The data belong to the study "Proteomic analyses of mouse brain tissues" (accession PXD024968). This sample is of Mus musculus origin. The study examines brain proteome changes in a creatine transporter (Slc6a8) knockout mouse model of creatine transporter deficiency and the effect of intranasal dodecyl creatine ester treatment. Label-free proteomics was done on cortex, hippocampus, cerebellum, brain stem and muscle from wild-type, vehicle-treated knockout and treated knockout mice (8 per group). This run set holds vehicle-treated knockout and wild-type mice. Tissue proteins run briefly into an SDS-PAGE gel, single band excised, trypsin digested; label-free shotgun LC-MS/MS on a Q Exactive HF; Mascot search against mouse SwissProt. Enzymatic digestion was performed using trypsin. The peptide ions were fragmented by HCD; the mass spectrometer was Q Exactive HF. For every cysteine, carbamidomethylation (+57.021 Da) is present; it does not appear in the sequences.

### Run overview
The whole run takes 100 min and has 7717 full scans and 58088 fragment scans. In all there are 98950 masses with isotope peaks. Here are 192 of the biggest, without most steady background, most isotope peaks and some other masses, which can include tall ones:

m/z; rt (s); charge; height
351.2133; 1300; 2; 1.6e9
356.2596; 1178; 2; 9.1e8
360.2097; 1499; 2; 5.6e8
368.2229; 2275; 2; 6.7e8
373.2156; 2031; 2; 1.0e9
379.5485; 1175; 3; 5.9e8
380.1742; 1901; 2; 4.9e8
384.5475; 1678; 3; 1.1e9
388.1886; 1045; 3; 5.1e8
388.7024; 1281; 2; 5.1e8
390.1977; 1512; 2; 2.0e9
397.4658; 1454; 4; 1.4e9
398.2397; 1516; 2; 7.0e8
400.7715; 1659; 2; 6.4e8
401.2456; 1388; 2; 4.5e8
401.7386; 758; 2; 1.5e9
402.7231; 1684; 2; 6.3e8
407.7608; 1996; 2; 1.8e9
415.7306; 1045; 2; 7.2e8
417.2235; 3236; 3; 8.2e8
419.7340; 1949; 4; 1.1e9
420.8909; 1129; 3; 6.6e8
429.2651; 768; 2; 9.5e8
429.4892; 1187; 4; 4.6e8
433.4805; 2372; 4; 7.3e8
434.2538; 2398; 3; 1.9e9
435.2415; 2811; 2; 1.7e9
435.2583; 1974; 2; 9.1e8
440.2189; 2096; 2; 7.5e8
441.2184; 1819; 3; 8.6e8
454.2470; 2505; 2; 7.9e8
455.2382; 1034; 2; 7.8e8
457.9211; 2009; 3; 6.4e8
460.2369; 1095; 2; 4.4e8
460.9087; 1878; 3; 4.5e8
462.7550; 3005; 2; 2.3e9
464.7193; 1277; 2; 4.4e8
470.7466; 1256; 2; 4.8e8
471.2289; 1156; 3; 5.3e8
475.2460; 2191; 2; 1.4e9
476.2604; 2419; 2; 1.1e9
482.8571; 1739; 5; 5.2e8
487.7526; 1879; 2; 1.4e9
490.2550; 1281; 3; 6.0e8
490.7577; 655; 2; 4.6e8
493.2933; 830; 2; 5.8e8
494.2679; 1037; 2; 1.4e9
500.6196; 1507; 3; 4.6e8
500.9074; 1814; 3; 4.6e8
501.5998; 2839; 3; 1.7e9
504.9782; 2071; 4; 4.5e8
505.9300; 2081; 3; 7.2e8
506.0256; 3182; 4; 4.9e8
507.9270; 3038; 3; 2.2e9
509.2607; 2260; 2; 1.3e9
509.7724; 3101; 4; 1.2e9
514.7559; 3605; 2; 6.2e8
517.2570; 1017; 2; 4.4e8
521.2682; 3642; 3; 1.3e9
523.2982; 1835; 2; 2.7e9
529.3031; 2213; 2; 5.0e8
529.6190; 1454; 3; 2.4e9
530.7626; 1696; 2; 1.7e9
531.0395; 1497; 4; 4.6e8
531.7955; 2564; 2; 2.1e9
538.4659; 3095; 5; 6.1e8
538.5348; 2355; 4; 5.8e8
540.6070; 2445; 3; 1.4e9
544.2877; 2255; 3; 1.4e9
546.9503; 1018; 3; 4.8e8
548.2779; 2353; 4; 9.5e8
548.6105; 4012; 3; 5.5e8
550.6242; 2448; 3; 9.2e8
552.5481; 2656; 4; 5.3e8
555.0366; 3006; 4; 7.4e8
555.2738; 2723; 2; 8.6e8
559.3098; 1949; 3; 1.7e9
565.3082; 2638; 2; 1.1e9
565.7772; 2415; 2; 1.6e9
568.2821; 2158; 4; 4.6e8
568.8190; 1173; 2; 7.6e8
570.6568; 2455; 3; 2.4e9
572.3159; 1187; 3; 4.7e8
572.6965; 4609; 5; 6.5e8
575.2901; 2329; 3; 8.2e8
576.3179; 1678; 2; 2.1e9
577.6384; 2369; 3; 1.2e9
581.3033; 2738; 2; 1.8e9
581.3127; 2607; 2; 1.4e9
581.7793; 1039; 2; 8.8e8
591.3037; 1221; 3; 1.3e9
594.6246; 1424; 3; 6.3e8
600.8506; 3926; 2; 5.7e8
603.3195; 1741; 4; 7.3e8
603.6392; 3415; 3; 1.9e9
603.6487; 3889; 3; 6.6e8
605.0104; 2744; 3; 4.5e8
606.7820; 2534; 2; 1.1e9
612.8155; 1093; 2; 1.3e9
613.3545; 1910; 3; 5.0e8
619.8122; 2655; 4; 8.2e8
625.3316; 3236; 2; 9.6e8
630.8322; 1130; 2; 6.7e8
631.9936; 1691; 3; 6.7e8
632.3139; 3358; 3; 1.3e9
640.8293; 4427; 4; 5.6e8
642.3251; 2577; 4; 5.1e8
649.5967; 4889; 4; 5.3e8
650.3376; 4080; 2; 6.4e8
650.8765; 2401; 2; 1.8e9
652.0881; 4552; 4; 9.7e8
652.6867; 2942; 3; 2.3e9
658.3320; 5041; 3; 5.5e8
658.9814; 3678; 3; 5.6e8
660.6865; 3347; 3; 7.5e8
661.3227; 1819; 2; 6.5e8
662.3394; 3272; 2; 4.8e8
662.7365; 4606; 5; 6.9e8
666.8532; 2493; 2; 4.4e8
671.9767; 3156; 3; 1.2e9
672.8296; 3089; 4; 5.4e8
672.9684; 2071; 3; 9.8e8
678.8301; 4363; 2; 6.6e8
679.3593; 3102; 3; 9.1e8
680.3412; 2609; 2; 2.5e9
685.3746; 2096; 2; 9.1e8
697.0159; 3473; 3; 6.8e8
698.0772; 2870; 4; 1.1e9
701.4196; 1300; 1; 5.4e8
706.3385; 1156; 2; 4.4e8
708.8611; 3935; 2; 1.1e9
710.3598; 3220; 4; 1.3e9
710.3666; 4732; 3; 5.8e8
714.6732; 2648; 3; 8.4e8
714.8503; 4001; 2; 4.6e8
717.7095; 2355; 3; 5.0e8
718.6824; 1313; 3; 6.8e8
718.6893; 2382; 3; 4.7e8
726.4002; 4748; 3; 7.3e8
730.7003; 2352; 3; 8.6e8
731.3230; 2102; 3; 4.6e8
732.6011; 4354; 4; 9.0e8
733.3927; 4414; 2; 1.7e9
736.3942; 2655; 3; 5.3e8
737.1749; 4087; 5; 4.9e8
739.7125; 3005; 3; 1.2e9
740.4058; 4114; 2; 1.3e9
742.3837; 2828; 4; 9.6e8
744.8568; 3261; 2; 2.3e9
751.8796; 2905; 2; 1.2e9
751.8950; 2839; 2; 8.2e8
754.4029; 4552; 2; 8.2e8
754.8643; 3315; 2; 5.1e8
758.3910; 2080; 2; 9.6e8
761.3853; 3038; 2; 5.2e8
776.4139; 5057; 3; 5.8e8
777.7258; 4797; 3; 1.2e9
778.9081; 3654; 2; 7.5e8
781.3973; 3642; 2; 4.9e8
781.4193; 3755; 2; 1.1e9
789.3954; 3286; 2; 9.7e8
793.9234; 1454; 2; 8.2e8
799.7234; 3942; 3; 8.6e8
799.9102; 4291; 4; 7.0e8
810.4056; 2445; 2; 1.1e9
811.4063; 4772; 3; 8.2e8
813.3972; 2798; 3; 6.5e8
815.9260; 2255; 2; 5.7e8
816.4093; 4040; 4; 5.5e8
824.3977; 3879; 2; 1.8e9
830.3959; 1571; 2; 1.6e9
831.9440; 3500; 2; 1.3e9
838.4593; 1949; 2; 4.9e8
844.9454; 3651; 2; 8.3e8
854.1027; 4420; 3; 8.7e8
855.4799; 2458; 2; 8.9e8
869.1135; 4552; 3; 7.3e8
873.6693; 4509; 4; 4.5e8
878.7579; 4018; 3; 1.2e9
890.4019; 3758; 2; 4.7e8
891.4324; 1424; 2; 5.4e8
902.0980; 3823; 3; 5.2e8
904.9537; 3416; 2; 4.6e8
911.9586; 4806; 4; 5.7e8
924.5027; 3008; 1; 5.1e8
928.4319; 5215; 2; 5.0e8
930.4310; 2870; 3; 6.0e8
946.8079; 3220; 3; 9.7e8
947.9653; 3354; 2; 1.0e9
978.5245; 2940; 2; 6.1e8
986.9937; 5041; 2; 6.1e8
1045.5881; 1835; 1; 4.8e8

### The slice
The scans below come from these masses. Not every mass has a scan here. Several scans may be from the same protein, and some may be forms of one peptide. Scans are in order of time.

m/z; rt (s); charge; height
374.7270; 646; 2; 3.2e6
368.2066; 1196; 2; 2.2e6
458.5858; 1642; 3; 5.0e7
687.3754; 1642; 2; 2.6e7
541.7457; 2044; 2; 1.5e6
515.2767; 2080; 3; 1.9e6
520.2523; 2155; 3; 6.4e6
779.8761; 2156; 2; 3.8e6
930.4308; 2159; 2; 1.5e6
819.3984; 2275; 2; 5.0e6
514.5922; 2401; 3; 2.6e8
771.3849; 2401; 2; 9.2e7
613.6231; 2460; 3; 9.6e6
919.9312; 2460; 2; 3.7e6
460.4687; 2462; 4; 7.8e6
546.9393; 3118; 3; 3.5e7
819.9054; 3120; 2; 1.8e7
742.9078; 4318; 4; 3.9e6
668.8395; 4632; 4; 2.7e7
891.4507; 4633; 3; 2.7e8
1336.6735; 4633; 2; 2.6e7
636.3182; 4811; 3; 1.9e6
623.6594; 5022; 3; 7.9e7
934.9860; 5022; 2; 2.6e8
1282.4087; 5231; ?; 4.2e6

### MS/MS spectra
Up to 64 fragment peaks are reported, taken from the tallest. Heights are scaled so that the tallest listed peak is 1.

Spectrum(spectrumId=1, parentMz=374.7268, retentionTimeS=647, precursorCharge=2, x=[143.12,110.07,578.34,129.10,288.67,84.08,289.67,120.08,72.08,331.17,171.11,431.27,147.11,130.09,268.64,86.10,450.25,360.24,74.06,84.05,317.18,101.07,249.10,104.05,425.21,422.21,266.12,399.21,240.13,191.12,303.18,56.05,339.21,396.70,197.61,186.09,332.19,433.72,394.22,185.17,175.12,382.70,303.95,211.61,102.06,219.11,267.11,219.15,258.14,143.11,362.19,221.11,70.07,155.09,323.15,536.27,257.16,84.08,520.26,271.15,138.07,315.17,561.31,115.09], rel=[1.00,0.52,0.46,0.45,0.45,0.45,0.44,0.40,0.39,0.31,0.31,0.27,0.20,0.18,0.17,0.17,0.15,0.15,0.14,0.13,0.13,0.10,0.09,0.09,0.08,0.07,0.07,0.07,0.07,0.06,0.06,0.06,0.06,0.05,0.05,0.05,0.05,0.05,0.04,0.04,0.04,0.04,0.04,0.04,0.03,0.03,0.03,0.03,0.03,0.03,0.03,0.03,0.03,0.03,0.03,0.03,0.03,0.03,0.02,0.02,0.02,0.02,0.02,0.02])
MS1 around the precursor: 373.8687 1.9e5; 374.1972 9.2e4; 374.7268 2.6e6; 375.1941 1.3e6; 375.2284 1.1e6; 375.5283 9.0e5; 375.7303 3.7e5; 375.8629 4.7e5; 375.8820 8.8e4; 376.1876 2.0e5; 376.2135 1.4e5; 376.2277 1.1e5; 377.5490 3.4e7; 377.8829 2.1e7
Suggested sequence: AVFAGRK (98%)
Annotation: a2 at 143.12, y5 at 578.34, y1-H2O at 129.10, imm. K-NH3 at 84.08, y5^2+ at 289.67, imm. F at 120.08, imm. V at 72.08, b2 at 171.11, y4 at 431.27, y1 at 147.11, y1-NH3 at 130.09, y3 at 360.24, int. FA-CO at 191.12, y6^2+ at 339.21, int. FA at 219.11, y5-NH3 at 561.31

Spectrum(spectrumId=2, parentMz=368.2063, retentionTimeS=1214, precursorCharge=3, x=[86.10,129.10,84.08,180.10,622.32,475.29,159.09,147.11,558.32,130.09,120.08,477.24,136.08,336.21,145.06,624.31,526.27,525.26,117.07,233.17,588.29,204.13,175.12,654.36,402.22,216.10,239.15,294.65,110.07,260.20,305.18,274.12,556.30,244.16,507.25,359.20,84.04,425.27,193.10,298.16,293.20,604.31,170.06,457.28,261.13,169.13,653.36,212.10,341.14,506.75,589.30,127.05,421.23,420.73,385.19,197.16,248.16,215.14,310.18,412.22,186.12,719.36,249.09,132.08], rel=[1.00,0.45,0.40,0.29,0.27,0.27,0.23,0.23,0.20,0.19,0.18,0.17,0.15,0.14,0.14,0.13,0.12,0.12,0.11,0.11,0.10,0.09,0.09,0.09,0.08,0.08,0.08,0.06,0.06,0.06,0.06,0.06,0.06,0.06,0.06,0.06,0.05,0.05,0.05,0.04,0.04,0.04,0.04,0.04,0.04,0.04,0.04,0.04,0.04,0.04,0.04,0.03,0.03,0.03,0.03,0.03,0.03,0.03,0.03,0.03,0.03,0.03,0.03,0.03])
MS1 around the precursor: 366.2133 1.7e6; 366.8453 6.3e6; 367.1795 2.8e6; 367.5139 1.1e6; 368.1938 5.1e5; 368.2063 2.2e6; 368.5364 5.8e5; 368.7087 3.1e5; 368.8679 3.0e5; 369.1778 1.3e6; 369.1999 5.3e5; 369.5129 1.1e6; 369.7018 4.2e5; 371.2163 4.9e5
Suggested sequence: not identified

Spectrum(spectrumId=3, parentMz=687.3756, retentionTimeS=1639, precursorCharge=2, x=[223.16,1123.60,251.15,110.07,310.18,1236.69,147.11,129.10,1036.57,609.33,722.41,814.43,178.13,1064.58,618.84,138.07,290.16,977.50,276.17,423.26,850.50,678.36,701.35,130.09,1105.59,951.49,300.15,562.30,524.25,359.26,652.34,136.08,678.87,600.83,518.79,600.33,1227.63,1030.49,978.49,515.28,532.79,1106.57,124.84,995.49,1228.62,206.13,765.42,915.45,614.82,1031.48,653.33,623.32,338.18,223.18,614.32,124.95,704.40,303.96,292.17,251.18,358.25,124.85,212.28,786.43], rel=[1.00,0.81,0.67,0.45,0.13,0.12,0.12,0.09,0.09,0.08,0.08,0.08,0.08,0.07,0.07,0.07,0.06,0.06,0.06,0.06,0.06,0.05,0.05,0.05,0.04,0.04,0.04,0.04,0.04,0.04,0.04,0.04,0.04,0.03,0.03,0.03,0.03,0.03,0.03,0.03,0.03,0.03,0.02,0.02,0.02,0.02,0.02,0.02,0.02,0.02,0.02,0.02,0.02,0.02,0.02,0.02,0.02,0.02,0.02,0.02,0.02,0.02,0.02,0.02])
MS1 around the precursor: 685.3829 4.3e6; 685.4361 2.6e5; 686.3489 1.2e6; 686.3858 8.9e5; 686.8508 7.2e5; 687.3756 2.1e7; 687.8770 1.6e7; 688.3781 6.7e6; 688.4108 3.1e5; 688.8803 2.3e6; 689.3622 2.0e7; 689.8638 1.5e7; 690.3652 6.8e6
Suggested sequence: HISGEKLGELYK (99%)
Annotation: a2 at 223.16, y10 at 1123.60, b2 at 251.15, imm. H at 110.07, y2 at 310.18, y11 at 1236.69, y1 at 147.11, y1-H2O at 129.10, y9 at 1036.57, y5 at 609.33, y6 at 722.41, b10 at 1064.58, y11^2+ at 618.84, y3 at 423.26, y7 at 850.50, prec-H2O^2+ at 678.36, y1-NH3 at 130.09, y10-H2O at 1105.59, b9 at 951.49, int. LGE at 300.15, y10^2+ at 562.30, b5 at 524.25, b6 at 652.34, imm. Y at 136.08, y9^2+ at 518.79, b11 at 1227.63, b10^2+ at 532.79, y10-NH3 at 1106.57, b7 at 765.42, b11^2+ M+1 at 614.82, b3 at 338.18, b11^2+ at 614.32, y6-H2O at 704.40, y2-H2O at 292.17

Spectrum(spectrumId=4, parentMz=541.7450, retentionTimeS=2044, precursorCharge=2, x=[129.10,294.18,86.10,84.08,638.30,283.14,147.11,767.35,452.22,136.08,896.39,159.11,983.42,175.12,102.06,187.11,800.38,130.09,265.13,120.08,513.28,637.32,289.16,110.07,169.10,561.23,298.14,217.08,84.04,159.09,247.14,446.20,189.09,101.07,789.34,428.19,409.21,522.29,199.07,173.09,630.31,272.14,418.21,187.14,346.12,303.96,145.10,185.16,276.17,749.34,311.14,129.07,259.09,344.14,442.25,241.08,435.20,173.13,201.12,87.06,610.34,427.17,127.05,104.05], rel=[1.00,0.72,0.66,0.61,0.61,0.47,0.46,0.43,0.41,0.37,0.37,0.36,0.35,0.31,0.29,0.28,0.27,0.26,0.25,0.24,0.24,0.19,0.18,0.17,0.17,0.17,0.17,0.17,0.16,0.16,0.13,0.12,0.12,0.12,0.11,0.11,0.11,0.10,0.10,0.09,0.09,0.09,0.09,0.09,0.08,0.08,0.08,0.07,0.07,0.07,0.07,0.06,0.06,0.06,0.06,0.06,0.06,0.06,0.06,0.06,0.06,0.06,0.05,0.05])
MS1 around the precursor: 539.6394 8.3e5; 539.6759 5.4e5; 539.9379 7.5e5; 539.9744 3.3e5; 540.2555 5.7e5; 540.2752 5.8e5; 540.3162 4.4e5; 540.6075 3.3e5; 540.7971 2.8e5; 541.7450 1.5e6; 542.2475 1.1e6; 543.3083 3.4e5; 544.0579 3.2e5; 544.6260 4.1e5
Suggested sequence: VSEEWYNR (90%)
Annotation: y4 at 638.30, y5 at 767.35, y3 at 452.22, imm. Y at 136.08, y6 at 896.39, a2 at 159.11, y7 at 983.42, y1 at 175.12, imm. E at 102.06, b2 at 187.11, y2 at 289.16, b2-H2O at 169.10, b3-H2O at 298.14, imm. E-H2O at 84.04, imm. W at 159.09, y2-NH3 at 272.14, int. SEE at 346.12, y5-H2O at 749.34, y4-NH3^2+ at 311.14, y3-NH3 at 435.20, imm. N at 87.06

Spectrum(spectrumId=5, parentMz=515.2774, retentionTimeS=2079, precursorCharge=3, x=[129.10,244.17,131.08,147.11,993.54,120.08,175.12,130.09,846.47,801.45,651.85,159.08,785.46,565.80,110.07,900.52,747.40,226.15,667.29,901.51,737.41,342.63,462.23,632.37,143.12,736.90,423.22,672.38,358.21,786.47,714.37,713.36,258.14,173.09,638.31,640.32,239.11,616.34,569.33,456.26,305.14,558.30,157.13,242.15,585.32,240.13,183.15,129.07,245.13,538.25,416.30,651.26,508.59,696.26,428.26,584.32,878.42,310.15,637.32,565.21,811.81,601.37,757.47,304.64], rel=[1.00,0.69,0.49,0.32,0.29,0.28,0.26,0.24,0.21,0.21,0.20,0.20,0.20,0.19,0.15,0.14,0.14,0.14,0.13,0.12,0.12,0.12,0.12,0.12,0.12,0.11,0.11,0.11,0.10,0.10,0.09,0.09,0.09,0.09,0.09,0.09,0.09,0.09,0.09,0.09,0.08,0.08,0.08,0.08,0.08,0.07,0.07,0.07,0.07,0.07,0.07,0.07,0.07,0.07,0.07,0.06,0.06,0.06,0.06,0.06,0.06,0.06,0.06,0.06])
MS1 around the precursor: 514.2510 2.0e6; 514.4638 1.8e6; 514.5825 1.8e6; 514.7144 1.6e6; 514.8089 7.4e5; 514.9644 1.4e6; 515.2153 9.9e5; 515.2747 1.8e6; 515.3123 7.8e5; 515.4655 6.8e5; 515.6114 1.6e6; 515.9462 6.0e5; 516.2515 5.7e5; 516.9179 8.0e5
Suggested sequence: AGIATHFVDSEKLR (99%)
Annotation: y8 at 993.54, imm. F at 120.08, y1 at 175.12, y7 at 846.47, y11^2+ at 651.85, y9^2+ at 565.80, imm. H at 110.07, y6 at 747.40, y5 at 632.37, y13^2+ at 736.90, b3 at 242.15, b2 at 129.07, y3 at 416.30, int. ATH at 310.15
Likely also present: KVEAPFIPK/2 at m/z 514.81, with y1 at 147.11, y2 at 244.17, y5 at 601.37, b7 at 785.46, y7 at 801.45, y8 at 900.52

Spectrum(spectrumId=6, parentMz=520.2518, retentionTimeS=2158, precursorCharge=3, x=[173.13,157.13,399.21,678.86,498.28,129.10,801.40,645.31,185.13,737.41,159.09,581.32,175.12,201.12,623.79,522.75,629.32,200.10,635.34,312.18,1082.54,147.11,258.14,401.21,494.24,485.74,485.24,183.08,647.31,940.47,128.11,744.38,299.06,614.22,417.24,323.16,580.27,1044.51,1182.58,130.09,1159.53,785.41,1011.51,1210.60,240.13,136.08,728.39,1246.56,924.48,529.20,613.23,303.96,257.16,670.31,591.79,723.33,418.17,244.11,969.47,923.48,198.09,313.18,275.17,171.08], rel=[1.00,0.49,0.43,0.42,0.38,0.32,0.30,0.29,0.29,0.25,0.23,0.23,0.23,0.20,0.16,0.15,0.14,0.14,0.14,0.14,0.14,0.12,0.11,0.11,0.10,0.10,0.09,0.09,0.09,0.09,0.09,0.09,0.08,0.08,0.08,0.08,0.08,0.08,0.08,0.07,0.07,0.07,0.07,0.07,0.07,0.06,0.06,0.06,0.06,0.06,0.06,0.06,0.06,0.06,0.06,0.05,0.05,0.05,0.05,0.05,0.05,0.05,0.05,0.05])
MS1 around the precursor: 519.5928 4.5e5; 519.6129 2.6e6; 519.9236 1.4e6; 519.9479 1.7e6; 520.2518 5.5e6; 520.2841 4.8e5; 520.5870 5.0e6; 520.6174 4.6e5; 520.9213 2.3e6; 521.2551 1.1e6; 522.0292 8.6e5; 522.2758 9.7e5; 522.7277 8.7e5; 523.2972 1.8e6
Suggested sequence: LAQSN[+0.9840]GWGVM[+15.9949]VSHR (99%)
Annotation: a2 at 157.13, y3 at 399.21, y4 at 498.28, y7 at 801.40, y5 at 645.31, b2 at 185.13, y7-CH4SO at 737.41, imm. W at 159.09, y5-CH4SO at 581.32, y1 at 175.12, y11^2+ at 623.79, y9^2+ at 522.75, int. AQ at 200.10, y2 at 312.18, y7^2+ at 401.21, y8^2+ at 494.24, y8-NH3^2+ at 485.74, y8-H2O^2+ at 485.24, y6 at 744.38, y5^2+ at 323.16, y10^2+ at 580.27, y9 at 1044.51, y10 at 1159.53, y11 at 1246.56, y13^2+ at 723.33, int. GW at 244.11, y8-H2O at 969.47, b3 at 313.18

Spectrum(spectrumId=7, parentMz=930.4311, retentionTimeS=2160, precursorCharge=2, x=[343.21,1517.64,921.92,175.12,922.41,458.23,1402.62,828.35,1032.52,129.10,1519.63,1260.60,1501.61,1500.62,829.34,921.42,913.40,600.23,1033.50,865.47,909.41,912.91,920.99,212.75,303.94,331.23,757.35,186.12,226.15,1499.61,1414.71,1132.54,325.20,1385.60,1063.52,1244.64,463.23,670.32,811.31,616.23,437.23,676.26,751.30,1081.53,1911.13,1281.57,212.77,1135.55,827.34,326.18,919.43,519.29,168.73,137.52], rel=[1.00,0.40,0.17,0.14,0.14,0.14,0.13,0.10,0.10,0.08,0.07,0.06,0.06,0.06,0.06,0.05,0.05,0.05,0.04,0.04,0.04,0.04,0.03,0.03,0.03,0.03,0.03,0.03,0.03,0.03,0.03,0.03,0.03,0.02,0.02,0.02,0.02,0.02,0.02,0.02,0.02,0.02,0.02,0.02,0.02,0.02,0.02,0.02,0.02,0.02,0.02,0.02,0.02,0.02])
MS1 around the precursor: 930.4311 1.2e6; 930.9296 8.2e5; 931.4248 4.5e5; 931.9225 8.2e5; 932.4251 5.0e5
Suggested sequence: NGKYDLDFKSPDDPAR and a sodium ion in place of a proton (+21.982 Da), position not fixed by the fragments (90%)
Annotation: y3 at 343.21, b13 at 1517.64, prec-NH3^2+ at 921.92, y1 at 175.12, y4 at 458.23, b12 at 1402.62, b7 at 828.35, y9 at 1032.52, y11 at 1260.60, b13-NH3 M+1 at 1501.61, b13-NH3 at 1500.62, prec-H2O^2+ at 921.42, b5 at 600.23, y7 at 757.35, int. GK at 186.12, y3-H2O at 325.20, b12-NH3 at 1385.60, b4 at 463.23, y6 at 670.32, y3-NH3 at 326.18

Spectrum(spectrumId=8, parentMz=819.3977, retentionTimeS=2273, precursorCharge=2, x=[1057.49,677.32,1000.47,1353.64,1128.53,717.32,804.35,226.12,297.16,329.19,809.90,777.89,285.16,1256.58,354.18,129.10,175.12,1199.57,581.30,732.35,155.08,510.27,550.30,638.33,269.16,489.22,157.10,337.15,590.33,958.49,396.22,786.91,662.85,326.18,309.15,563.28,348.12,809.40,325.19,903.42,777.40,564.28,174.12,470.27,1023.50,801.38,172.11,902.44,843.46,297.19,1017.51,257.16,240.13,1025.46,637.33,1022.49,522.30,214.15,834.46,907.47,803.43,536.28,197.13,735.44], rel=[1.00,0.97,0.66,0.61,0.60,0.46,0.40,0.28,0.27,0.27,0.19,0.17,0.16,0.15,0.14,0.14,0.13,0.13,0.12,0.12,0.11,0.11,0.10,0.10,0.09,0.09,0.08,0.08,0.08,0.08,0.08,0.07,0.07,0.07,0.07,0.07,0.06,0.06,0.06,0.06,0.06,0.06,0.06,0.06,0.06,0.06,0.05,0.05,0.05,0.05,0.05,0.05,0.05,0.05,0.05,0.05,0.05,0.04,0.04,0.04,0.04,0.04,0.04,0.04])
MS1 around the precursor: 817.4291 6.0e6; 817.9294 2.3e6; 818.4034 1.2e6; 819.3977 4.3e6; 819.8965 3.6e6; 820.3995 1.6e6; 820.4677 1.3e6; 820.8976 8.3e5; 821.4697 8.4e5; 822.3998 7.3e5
Suggested sequence: VGQPGAAGPVSPMCPGR (99%)
Annotation: y10 at 1057.49, y14^2+ at 677.32, y9 at 1000.47, y14 at 1353.64, y11 at 1128.53, y6 at 717.32, y7 at 804.35, int. QP at 226.12, int. PGAA at 297.16, y3 at 329.19, b3 at 285.16, y13 at 1256.58, int. QPGA at 354.18, a2 at 129.10, y1 at 175.12, y12 at 1199.57, b7 at 581.30, y15-H2O^2+ at 732.35, int. PG at 155.08, b6 at 510.27, b8 at 638.33, y4 at 489.22, b2 at 157.10, int. AGPV at 325.19, y8 at 903.42, b7-NH3 at 564.28, a3 at 257.16, int. PV at 197.13

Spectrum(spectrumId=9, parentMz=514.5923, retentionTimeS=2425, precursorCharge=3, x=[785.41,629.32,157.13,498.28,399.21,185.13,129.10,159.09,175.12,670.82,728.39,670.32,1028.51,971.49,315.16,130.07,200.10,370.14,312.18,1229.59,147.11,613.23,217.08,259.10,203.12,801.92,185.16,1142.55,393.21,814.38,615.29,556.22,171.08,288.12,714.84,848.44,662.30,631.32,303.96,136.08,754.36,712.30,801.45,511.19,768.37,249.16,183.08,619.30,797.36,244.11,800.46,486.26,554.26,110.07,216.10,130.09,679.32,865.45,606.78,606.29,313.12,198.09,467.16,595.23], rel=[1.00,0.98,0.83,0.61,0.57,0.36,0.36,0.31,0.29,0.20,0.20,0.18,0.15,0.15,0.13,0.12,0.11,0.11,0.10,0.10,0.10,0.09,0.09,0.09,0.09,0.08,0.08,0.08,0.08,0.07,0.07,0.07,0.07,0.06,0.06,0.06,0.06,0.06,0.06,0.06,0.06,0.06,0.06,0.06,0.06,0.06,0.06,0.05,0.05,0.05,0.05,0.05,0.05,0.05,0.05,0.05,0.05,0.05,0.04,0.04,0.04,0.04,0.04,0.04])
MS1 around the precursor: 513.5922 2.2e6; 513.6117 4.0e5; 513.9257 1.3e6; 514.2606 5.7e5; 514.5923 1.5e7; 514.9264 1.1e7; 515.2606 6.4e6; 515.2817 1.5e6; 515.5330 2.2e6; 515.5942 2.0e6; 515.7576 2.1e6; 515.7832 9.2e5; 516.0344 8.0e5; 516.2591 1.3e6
Against scan 6, the neutral mass is about 16.98 Da lighter. The peaks in common include that scan's b2, y1, y2, y3 and y4. Moved by the same mass, divided by the ion's charge: scan 6's y10 to 1142.55, y11 to 1229.59, y11^2+ to 615.29, y13^2+ to 714.84.
Suggested sequence: LAQSNGWGVMVSHR (99%)
Annotation: y7 at 785.41, y5 at 629.32, a2 at 157.13, y4 at 498.28, y3 at 399.21, b2 at 185.13, imm. W at 159.09, y1 at 175.12, y12-NH3^2+ at 670.82, y6 at 728.39, y12-H2O^2+ at 670.32, y9 at 1028.51, y8 at 971.49, y5^2+ at 315.16, int. AQ at 200.10, y2 at 312.18, y11 at 1229.59, int. SNG at 259.10, y10 at 1142.55, y7^2+ at 393.21, b8 at 814.38, y11^2+ at 615.29, y13^2+ at 714.84, y7-NH3 at 768.37, b8-NH3 at 797.36, int. GW at 244.11, b6-NH3 at 554.26, imm. H at 110.07, int. QS at 216.10, y11-NH3^2+ at 606.78, y11-H2O^2+ at 606.29, int. QS-H2O at 198.09

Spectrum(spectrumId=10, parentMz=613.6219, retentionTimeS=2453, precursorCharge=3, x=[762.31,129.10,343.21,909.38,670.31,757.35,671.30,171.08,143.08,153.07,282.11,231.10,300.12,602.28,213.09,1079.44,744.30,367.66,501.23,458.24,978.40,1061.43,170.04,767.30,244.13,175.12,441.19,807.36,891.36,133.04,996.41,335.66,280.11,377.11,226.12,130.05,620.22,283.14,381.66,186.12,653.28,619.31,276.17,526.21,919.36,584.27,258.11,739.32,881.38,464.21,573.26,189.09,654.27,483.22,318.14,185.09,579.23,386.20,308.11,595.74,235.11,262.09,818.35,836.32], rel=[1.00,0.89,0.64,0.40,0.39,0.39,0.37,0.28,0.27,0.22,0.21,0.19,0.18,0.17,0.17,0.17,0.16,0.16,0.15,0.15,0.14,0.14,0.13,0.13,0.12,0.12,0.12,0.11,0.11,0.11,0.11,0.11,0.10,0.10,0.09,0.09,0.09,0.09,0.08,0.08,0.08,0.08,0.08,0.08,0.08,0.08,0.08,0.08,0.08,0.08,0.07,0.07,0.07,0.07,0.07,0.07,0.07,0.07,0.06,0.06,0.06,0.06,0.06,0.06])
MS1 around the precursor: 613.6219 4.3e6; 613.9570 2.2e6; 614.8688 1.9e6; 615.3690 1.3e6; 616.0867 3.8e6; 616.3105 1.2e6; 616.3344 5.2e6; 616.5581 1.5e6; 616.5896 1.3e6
Compared with scan 7, the neutral mass is about 21.00 Da lighter. Shared peaks include scan 7's y1, y3, y4, y6 and y7. Shifted by that mass: scan 7's b5 to 579.23, b7 to 807.36.
Suggested sequence: N[+0.9840]GKYDLDFKSPDDPAR (95%)
Annotation: y3 at 343.21, y6 at 670.31, y7 at 757.35, int. SPD-H2O at 282.11, int. SPD at 300.12, y4 at 458.24, y1 at 175.12, b7 at 807.36, y6^2+ at 335.66, b3-H2O at 283.14, y6-NH3 at 653.28, b4 at 464.21, y5 at 573.26, b5 at 579.23

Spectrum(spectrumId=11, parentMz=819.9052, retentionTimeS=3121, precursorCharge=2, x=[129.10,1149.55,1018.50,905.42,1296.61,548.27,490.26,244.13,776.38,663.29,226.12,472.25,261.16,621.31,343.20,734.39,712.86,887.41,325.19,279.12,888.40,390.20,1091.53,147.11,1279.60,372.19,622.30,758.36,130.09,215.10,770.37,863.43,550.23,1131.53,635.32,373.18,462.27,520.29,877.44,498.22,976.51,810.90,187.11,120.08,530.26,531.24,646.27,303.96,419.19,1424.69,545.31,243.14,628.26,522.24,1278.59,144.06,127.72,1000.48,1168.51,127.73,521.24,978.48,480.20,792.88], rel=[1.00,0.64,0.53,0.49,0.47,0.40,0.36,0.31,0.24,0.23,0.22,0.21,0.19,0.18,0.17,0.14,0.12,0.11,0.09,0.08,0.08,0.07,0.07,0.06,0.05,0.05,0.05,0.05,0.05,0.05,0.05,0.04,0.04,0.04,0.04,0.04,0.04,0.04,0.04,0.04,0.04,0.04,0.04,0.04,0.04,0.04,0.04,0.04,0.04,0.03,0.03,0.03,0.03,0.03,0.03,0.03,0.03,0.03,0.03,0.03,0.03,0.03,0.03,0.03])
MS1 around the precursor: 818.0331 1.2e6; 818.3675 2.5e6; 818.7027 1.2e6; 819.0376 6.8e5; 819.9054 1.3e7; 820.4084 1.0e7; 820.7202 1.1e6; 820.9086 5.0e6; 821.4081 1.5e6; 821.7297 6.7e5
Suggested sequence: VDKFMIELDGTENK (99%)
Annotation: y1-H2O at 129.10, y10 at 1149.55, y9 at 1018.50, y8 at 905.42, y11 at 1296.61, y5 at 548.27, b4 at 490.26, y2-NH3 at 244.13, y7 at 776.38, y6 at 663.29, b4-H2O at 472.25, y2 at 261.16, b5 at 621.31, b3 at 343.20, b6 at 734.39, y12^2+ at 712.86, y8-H2O at 887.41, b3-H2O at 325.19, int. FM at 279.12, y8-NH3 at 888.40, y3 at 390.20, b9 at 1091.53, y1 at 147.11, y11-NH3 at 1279.60, y3-H2O at 372.19, y7-H2O at 758.36, y1-NH3 at 130.09, b2 at 215.10, y13^2+ at 770.37, b7 at 863.43, b10-NH3 at 1131.53, a4 at 462.27, int. KFMI at 520.29, b8 at 976.51, prec-H2O^2+ at 810.90, a2 at 187.11, imm. F at 120.08, y5-H2O at 530.26, y5-NH3 at 531.24, y6-NH3 at 646.27, y12 at 1424.69, int. DKFM at 522.24, y11-H2O at 1278.59, y9-H2O at 1000.48, int. FMIE at 521.24

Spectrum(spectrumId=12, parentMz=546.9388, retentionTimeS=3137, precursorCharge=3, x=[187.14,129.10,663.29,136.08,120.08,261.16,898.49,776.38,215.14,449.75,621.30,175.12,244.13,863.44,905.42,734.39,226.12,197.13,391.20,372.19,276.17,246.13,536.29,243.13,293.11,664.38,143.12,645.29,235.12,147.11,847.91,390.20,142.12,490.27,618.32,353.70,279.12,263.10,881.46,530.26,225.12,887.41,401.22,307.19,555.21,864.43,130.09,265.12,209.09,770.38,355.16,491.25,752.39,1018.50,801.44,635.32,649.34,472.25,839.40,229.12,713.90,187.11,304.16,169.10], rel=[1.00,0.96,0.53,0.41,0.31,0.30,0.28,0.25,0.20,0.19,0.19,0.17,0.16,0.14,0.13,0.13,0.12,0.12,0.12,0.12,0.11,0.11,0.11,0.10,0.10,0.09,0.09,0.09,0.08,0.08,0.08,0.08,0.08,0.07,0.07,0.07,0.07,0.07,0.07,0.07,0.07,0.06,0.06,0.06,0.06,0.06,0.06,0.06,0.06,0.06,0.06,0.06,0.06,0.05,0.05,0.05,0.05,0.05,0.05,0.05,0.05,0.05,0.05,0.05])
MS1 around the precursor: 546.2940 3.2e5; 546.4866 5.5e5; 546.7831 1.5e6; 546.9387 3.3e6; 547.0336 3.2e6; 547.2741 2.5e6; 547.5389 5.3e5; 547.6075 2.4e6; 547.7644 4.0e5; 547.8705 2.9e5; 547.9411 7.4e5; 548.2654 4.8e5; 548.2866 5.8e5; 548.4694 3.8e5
Same neutral mass as scan 11, in a different charge state and at about the same time. Recurring here: that scan's y1, y2, y3, y6, y7, y8, y9 and y13^2+.
Suggested sequence: VDKFMIELDGTENK (99%)
Annotation: y1-H2O at 129.10, y6 at 663.29, imm. F at 120.08, y2 at 261.16, y7 at 776.38, b5 at 621.30, y2-NH3 at 244.13, b7 at 863.44, y8 at 905.42, b6 at 734.39, int. DKF at 391.20, y3-H2O at 372.19, y4^2+ at 246.13, y6-H2O at 645.29, y1 at 147.11, y3 at 390.20, b4 at 490.27, y5-H2O at 530.26, y8-H2O at 887.41, y1-NH3 at 130.09, y13^2+ at 770.38, y4 at 491.25, y9 at 1018.50, b4-H2O at 472.25, a2 at 187.11

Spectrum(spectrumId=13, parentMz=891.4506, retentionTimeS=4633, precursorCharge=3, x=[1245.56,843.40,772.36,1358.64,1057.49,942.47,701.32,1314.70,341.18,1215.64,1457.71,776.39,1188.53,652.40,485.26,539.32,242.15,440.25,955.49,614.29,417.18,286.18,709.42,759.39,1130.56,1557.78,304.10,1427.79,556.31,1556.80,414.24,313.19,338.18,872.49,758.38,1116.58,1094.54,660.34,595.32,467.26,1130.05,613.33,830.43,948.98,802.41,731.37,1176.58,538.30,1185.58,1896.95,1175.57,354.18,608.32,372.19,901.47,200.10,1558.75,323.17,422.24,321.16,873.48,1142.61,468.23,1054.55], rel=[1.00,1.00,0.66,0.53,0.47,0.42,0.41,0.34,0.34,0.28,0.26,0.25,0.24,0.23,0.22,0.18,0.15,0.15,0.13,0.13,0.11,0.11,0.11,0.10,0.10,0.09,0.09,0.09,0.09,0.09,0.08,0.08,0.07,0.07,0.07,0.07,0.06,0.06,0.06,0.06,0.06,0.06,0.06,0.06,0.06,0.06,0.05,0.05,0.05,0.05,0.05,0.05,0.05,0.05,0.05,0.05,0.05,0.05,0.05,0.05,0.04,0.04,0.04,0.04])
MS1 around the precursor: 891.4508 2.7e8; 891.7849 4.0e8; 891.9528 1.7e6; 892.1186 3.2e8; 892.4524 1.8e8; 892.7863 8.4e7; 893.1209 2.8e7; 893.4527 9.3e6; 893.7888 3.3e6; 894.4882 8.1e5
Suggested sequence: TAIQAAGYPDKVVIGMDVAASEFYR (99%)
Annotation: y11 at 1245.56, y7 at 843.40, y6 at 772.36, y12 at 1358.64, y9 at 1057.49, y8 at 942.47, y5 at 701.32, b13 at 1314.70, int. PDK at 341.18, b12 at 1215.64, y13 at 1457.71, b8 at 776.39, y10 at 1188.53, int. PDKVVI at 652.40, y3 at 485.26, int. PDKVV at 539.32, int. IQ at 242.15, int. PDKV at 440.25, y4 at 614.29, int. IGMD at 417.18, b3 at 286.18, y21^2+ M+1 at 1130.56, int. GMD at 304.10, b14 at 1427.79, b6 at 556.31, b4 at 414.24, int. AIQ at 313.19, y2 at 338.18, b8-H2O at 758.38, b22^2+ at 1094.54, b7-H2O at 595.32, b5-H2O at 467.26, y21^2+ at 1130.05, b7 at 613.33, y17^2+ at 948.98, b6-H2O at 538.30, y22-NH3^2+ at 1185.58, y17 at 1896.95, b12^2+ at 608.32, int. QA at 200.10, y2-NH3 at 321.16

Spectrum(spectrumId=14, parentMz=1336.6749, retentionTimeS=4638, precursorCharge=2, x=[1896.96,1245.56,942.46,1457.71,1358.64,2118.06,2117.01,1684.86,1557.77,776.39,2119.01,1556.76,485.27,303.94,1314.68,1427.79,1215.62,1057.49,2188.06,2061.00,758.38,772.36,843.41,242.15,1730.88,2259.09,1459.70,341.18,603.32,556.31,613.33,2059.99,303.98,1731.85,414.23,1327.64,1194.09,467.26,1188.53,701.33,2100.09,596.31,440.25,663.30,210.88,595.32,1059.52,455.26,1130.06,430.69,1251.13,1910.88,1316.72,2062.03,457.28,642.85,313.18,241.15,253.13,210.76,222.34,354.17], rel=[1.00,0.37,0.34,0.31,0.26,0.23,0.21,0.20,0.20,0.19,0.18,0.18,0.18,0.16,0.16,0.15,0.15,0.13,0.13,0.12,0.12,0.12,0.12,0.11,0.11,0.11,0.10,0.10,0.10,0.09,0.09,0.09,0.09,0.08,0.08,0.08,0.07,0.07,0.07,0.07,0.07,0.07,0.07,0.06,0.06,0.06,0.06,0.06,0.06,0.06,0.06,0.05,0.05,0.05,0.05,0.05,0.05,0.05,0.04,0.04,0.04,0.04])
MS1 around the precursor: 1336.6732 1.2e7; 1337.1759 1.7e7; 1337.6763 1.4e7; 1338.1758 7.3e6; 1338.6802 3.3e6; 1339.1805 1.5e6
The same neutral mass as scan 13, at another charge and at about the same time. Shared peaks include scan 13's y8, y9, y10, y11, y12, y13, y17 and y21^2+.
Suggested sequence: TAIQAAGYPDKVVIGMDVAASEFYR (99%)
Annotation: y17 at 1896.96, y11 at 1245.56, y8 at 942.46, y13 at 1457.71, y12 at 1358.64, y19 at 2117.01, y15 at 1684.86, y14 M+1 at 1557.77, b8 at 776.39, y14 at 1556.76, b5 at 485.27, b13 at 1314.68, b14 at 1427.79, b12 at 1215.62, y9 at 1057.49, b22 at 2188.06, y18 M+1 at 2061.00, b8-H2O at 758.38, y6 at 772.36, y7 at 843.41, int. IQ at 242.15, b17 at 1730.88, y21 at 2259.09, int. PDK at 341.18, b6 at 556.31, b7 at 613.33, y18 at 2059.99, b4 at 414.23, prec-H2O^2+ at 1327.64, y22^2+ at 1194.09, b5-H2O at 467.26, y10 at 1188.53, y5 at 701.33, b7-NH3 at 596.31, b7-H2O at 595.32, y21^2+ at 1130.06, a5 at 457.28

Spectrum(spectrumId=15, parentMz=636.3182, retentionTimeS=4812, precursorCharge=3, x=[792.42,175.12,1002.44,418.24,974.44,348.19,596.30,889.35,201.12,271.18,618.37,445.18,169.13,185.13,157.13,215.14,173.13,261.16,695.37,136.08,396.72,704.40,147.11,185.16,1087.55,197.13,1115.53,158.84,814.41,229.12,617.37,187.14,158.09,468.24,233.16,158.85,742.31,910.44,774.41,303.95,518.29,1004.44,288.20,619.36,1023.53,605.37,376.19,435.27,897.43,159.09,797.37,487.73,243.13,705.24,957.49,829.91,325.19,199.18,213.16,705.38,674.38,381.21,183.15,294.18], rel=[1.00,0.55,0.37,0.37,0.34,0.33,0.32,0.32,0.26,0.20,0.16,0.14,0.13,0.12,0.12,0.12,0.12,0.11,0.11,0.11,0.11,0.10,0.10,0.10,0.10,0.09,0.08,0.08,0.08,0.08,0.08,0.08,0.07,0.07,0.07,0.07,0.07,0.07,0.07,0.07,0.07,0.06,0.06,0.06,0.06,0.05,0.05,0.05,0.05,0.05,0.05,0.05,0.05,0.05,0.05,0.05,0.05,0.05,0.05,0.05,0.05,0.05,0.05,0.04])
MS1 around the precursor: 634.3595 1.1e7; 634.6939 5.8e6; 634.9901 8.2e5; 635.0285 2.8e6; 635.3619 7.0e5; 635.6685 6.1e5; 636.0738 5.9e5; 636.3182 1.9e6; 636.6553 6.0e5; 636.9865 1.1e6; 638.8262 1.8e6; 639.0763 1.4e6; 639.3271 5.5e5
Suggested sequence: LAMQEFM[+15.9949]ILPVGASSFK, carrying a sodium ion in place of a proton (+21.982 Da) at an undetermined site (75%) or LAM[+15.9949]QEFMILPVGASSFK plus a sodium ion in place of a proton (+21.982 Da), site not determined (15%)
Positional isomers that this scan does not fully resolve.
Annotation, assuming the first: y8 at 792.42, b8 at 1002.44, a8 at 974.44, y7^2+ at 348.19, y6 at 596.30, b7 at 889.35, int. PV-CO at 169.13, b2 at 185.13, a2 at 157.13, y7 at 695.37, y8^2+ at 396.72, y1 at 147.11, int. PV at 197.13, b9 at 1115.53, y4 at 468.24, b6 at 742.31, y8-H2O at 774.41, y16^2+ at 897.43, int. PVGA at 325.19, y3 at 381.21, y2 at 294.18

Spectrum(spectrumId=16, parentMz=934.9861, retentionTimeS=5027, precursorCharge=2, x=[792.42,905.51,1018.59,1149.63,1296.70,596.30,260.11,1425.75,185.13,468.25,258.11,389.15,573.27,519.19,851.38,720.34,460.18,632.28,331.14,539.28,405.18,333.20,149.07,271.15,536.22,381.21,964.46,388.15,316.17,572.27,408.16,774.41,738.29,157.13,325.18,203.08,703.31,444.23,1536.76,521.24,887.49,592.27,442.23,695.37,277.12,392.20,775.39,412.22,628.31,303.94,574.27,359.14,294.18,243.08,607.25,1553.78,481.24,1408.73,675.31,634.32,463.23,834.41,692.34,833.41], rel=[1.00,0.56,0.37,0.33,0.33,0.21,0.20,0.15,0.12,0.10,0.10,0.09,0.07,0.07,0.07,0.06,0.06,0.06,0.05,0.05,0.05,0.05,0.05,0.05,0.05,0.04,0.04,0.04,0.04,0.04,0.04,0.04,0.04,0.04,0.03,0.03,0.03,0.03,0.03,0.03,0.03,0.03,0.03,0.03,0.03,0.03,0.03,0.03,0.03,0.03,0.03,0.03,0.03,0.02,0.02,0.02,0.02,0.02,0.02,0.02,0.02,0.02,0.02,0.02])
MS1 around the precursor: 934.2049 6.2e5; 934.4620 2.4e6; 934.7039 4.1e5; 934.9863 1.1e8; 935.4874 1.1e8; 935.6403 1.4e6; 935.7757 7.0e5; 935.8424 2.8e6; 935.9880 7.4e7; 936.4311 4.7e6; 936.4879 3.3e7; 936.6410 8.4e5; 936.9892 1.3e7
Suggested sequence: LAMQEFMILPVGASSFK (99%)
Annotation: y8 at 792.42, y9 at 905.51, y10 at 1018.59, y11 at 1149.63, y12 at 1296.70, y6 at 596.30, int. MQ at 260.11, y13 at 1425.75, b2 at 185.13, y4 at 468.25, int. QE at 258.11, int. MQE at 389.15, b5 at 573.27, b7 at 851.38, b6 at 720.34, int. AMQE at 460.18, int. AMQ at 331.14, y5 at 539.28, int. QEF at 405.18, int. MQEF at 536.22, y3 at 381.21, b8 at 964.46, b3 at 316.17, int. EFM at 408.16, y8-H2O at 774.41, a2 at 157.13, int. PVGA at 325.18, int. AM at 203.08, b6-NH3 at 703.31, b4 at 444.23, int. EFMI at 521.24, y9-H2O at 887.49, y7 at 695.37, int. EF at 277.12, int. FMI at 392.20, y8-NH3 at 775.39, int. PVGAS at 412.22, y2 at 294.18, y15-NH3^2+ at 834.41, a6 at 692.34

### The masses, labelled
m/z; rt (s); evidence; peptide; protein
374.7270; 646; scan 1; AVFAGRK; Eno3
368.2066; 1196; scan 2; unlabelled; -
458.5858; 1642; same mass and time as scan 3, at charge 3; HISGEKLGELYK; Eno3
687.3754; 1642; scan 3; HISGEKLGELYK; Eno3
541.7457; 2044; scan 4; VSEEWYNR; Col14a1
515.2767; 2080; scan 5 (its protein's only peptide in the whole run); AGIATHFVDSEKLR; Hibch (rests on one peptide)
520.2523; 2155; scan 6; LAQSN[+0.9840]GWGVM[+15.9949]VSHR; Eno3 (or a close relative)
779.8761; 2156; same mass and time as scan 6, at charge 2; LAQSN[+0.9840]GWGVM[+15.9949]VSHR; Eno3 (or a close relative)
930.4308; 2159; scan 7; NGKYDLDFKSPDDPAR with a sodium ion in place of a proton (+21.982 Da); the site is not settled; Eno3
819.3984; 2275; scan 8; VGQPGAAGPVSPMCPGR; Ahsg
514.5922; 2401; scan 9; LAQSNGWGVMVSHR; Eno3 (or a close relative)
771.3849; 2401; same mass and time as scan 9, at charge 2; LAQSNGWGVMVSHR; Eno3 (or a close relative)
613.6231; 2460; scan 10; N[+0.9840]GKYDLDFKSPDDPAR; Eno3
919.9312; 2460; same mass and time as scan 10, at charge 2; N[+0.9840]GKYDLDFKSPDDPAR; Eno3
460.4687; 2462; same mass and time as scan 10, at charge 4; N[+0.9840]GKYDLDFKSPDDPAR; Eno3
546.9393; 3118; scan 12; VDKFMIELDGTENK; Eno3
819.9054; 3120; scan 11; VDKFMIELDGTENK; Eno3
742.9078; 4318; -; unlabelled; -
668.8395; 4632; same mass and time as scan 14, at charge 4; TAIQAAGYPDKVVIGMDVAASEFYR; Eno3
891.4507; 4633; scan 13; TAIQAAGYPDKVVIGMDVAASEFYR; Eno3
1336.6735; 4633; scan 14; TAIQAAGYPDKVVIGMDVAASEFYR; Eno3
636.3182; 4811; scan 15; LAMQEFM[+15.9949]ILPVGASSFK, carrying a sodium ion in place of a proton (+21.982 Da) at an undetermined site (site uncertain); Eno3
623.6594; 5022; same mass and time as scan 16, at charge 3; LAMQEFMILPVGASSFK; Eno3
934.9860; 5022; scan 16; LAMQEFMILPVGASSFK; Eno3
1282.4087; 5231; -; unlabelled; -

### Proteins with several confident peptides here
- Scans 1, 3, 6, 7, 9, 10, 11, 12, 13, 14, 15 and 16: 7 peptides of Beta-enolase (Eno3, P21550). These scans cover residues 90-103, 163-179, 229-281, 359-372 and 421-427 of its 434 residues. 1 of the peptides could also come from a close relative.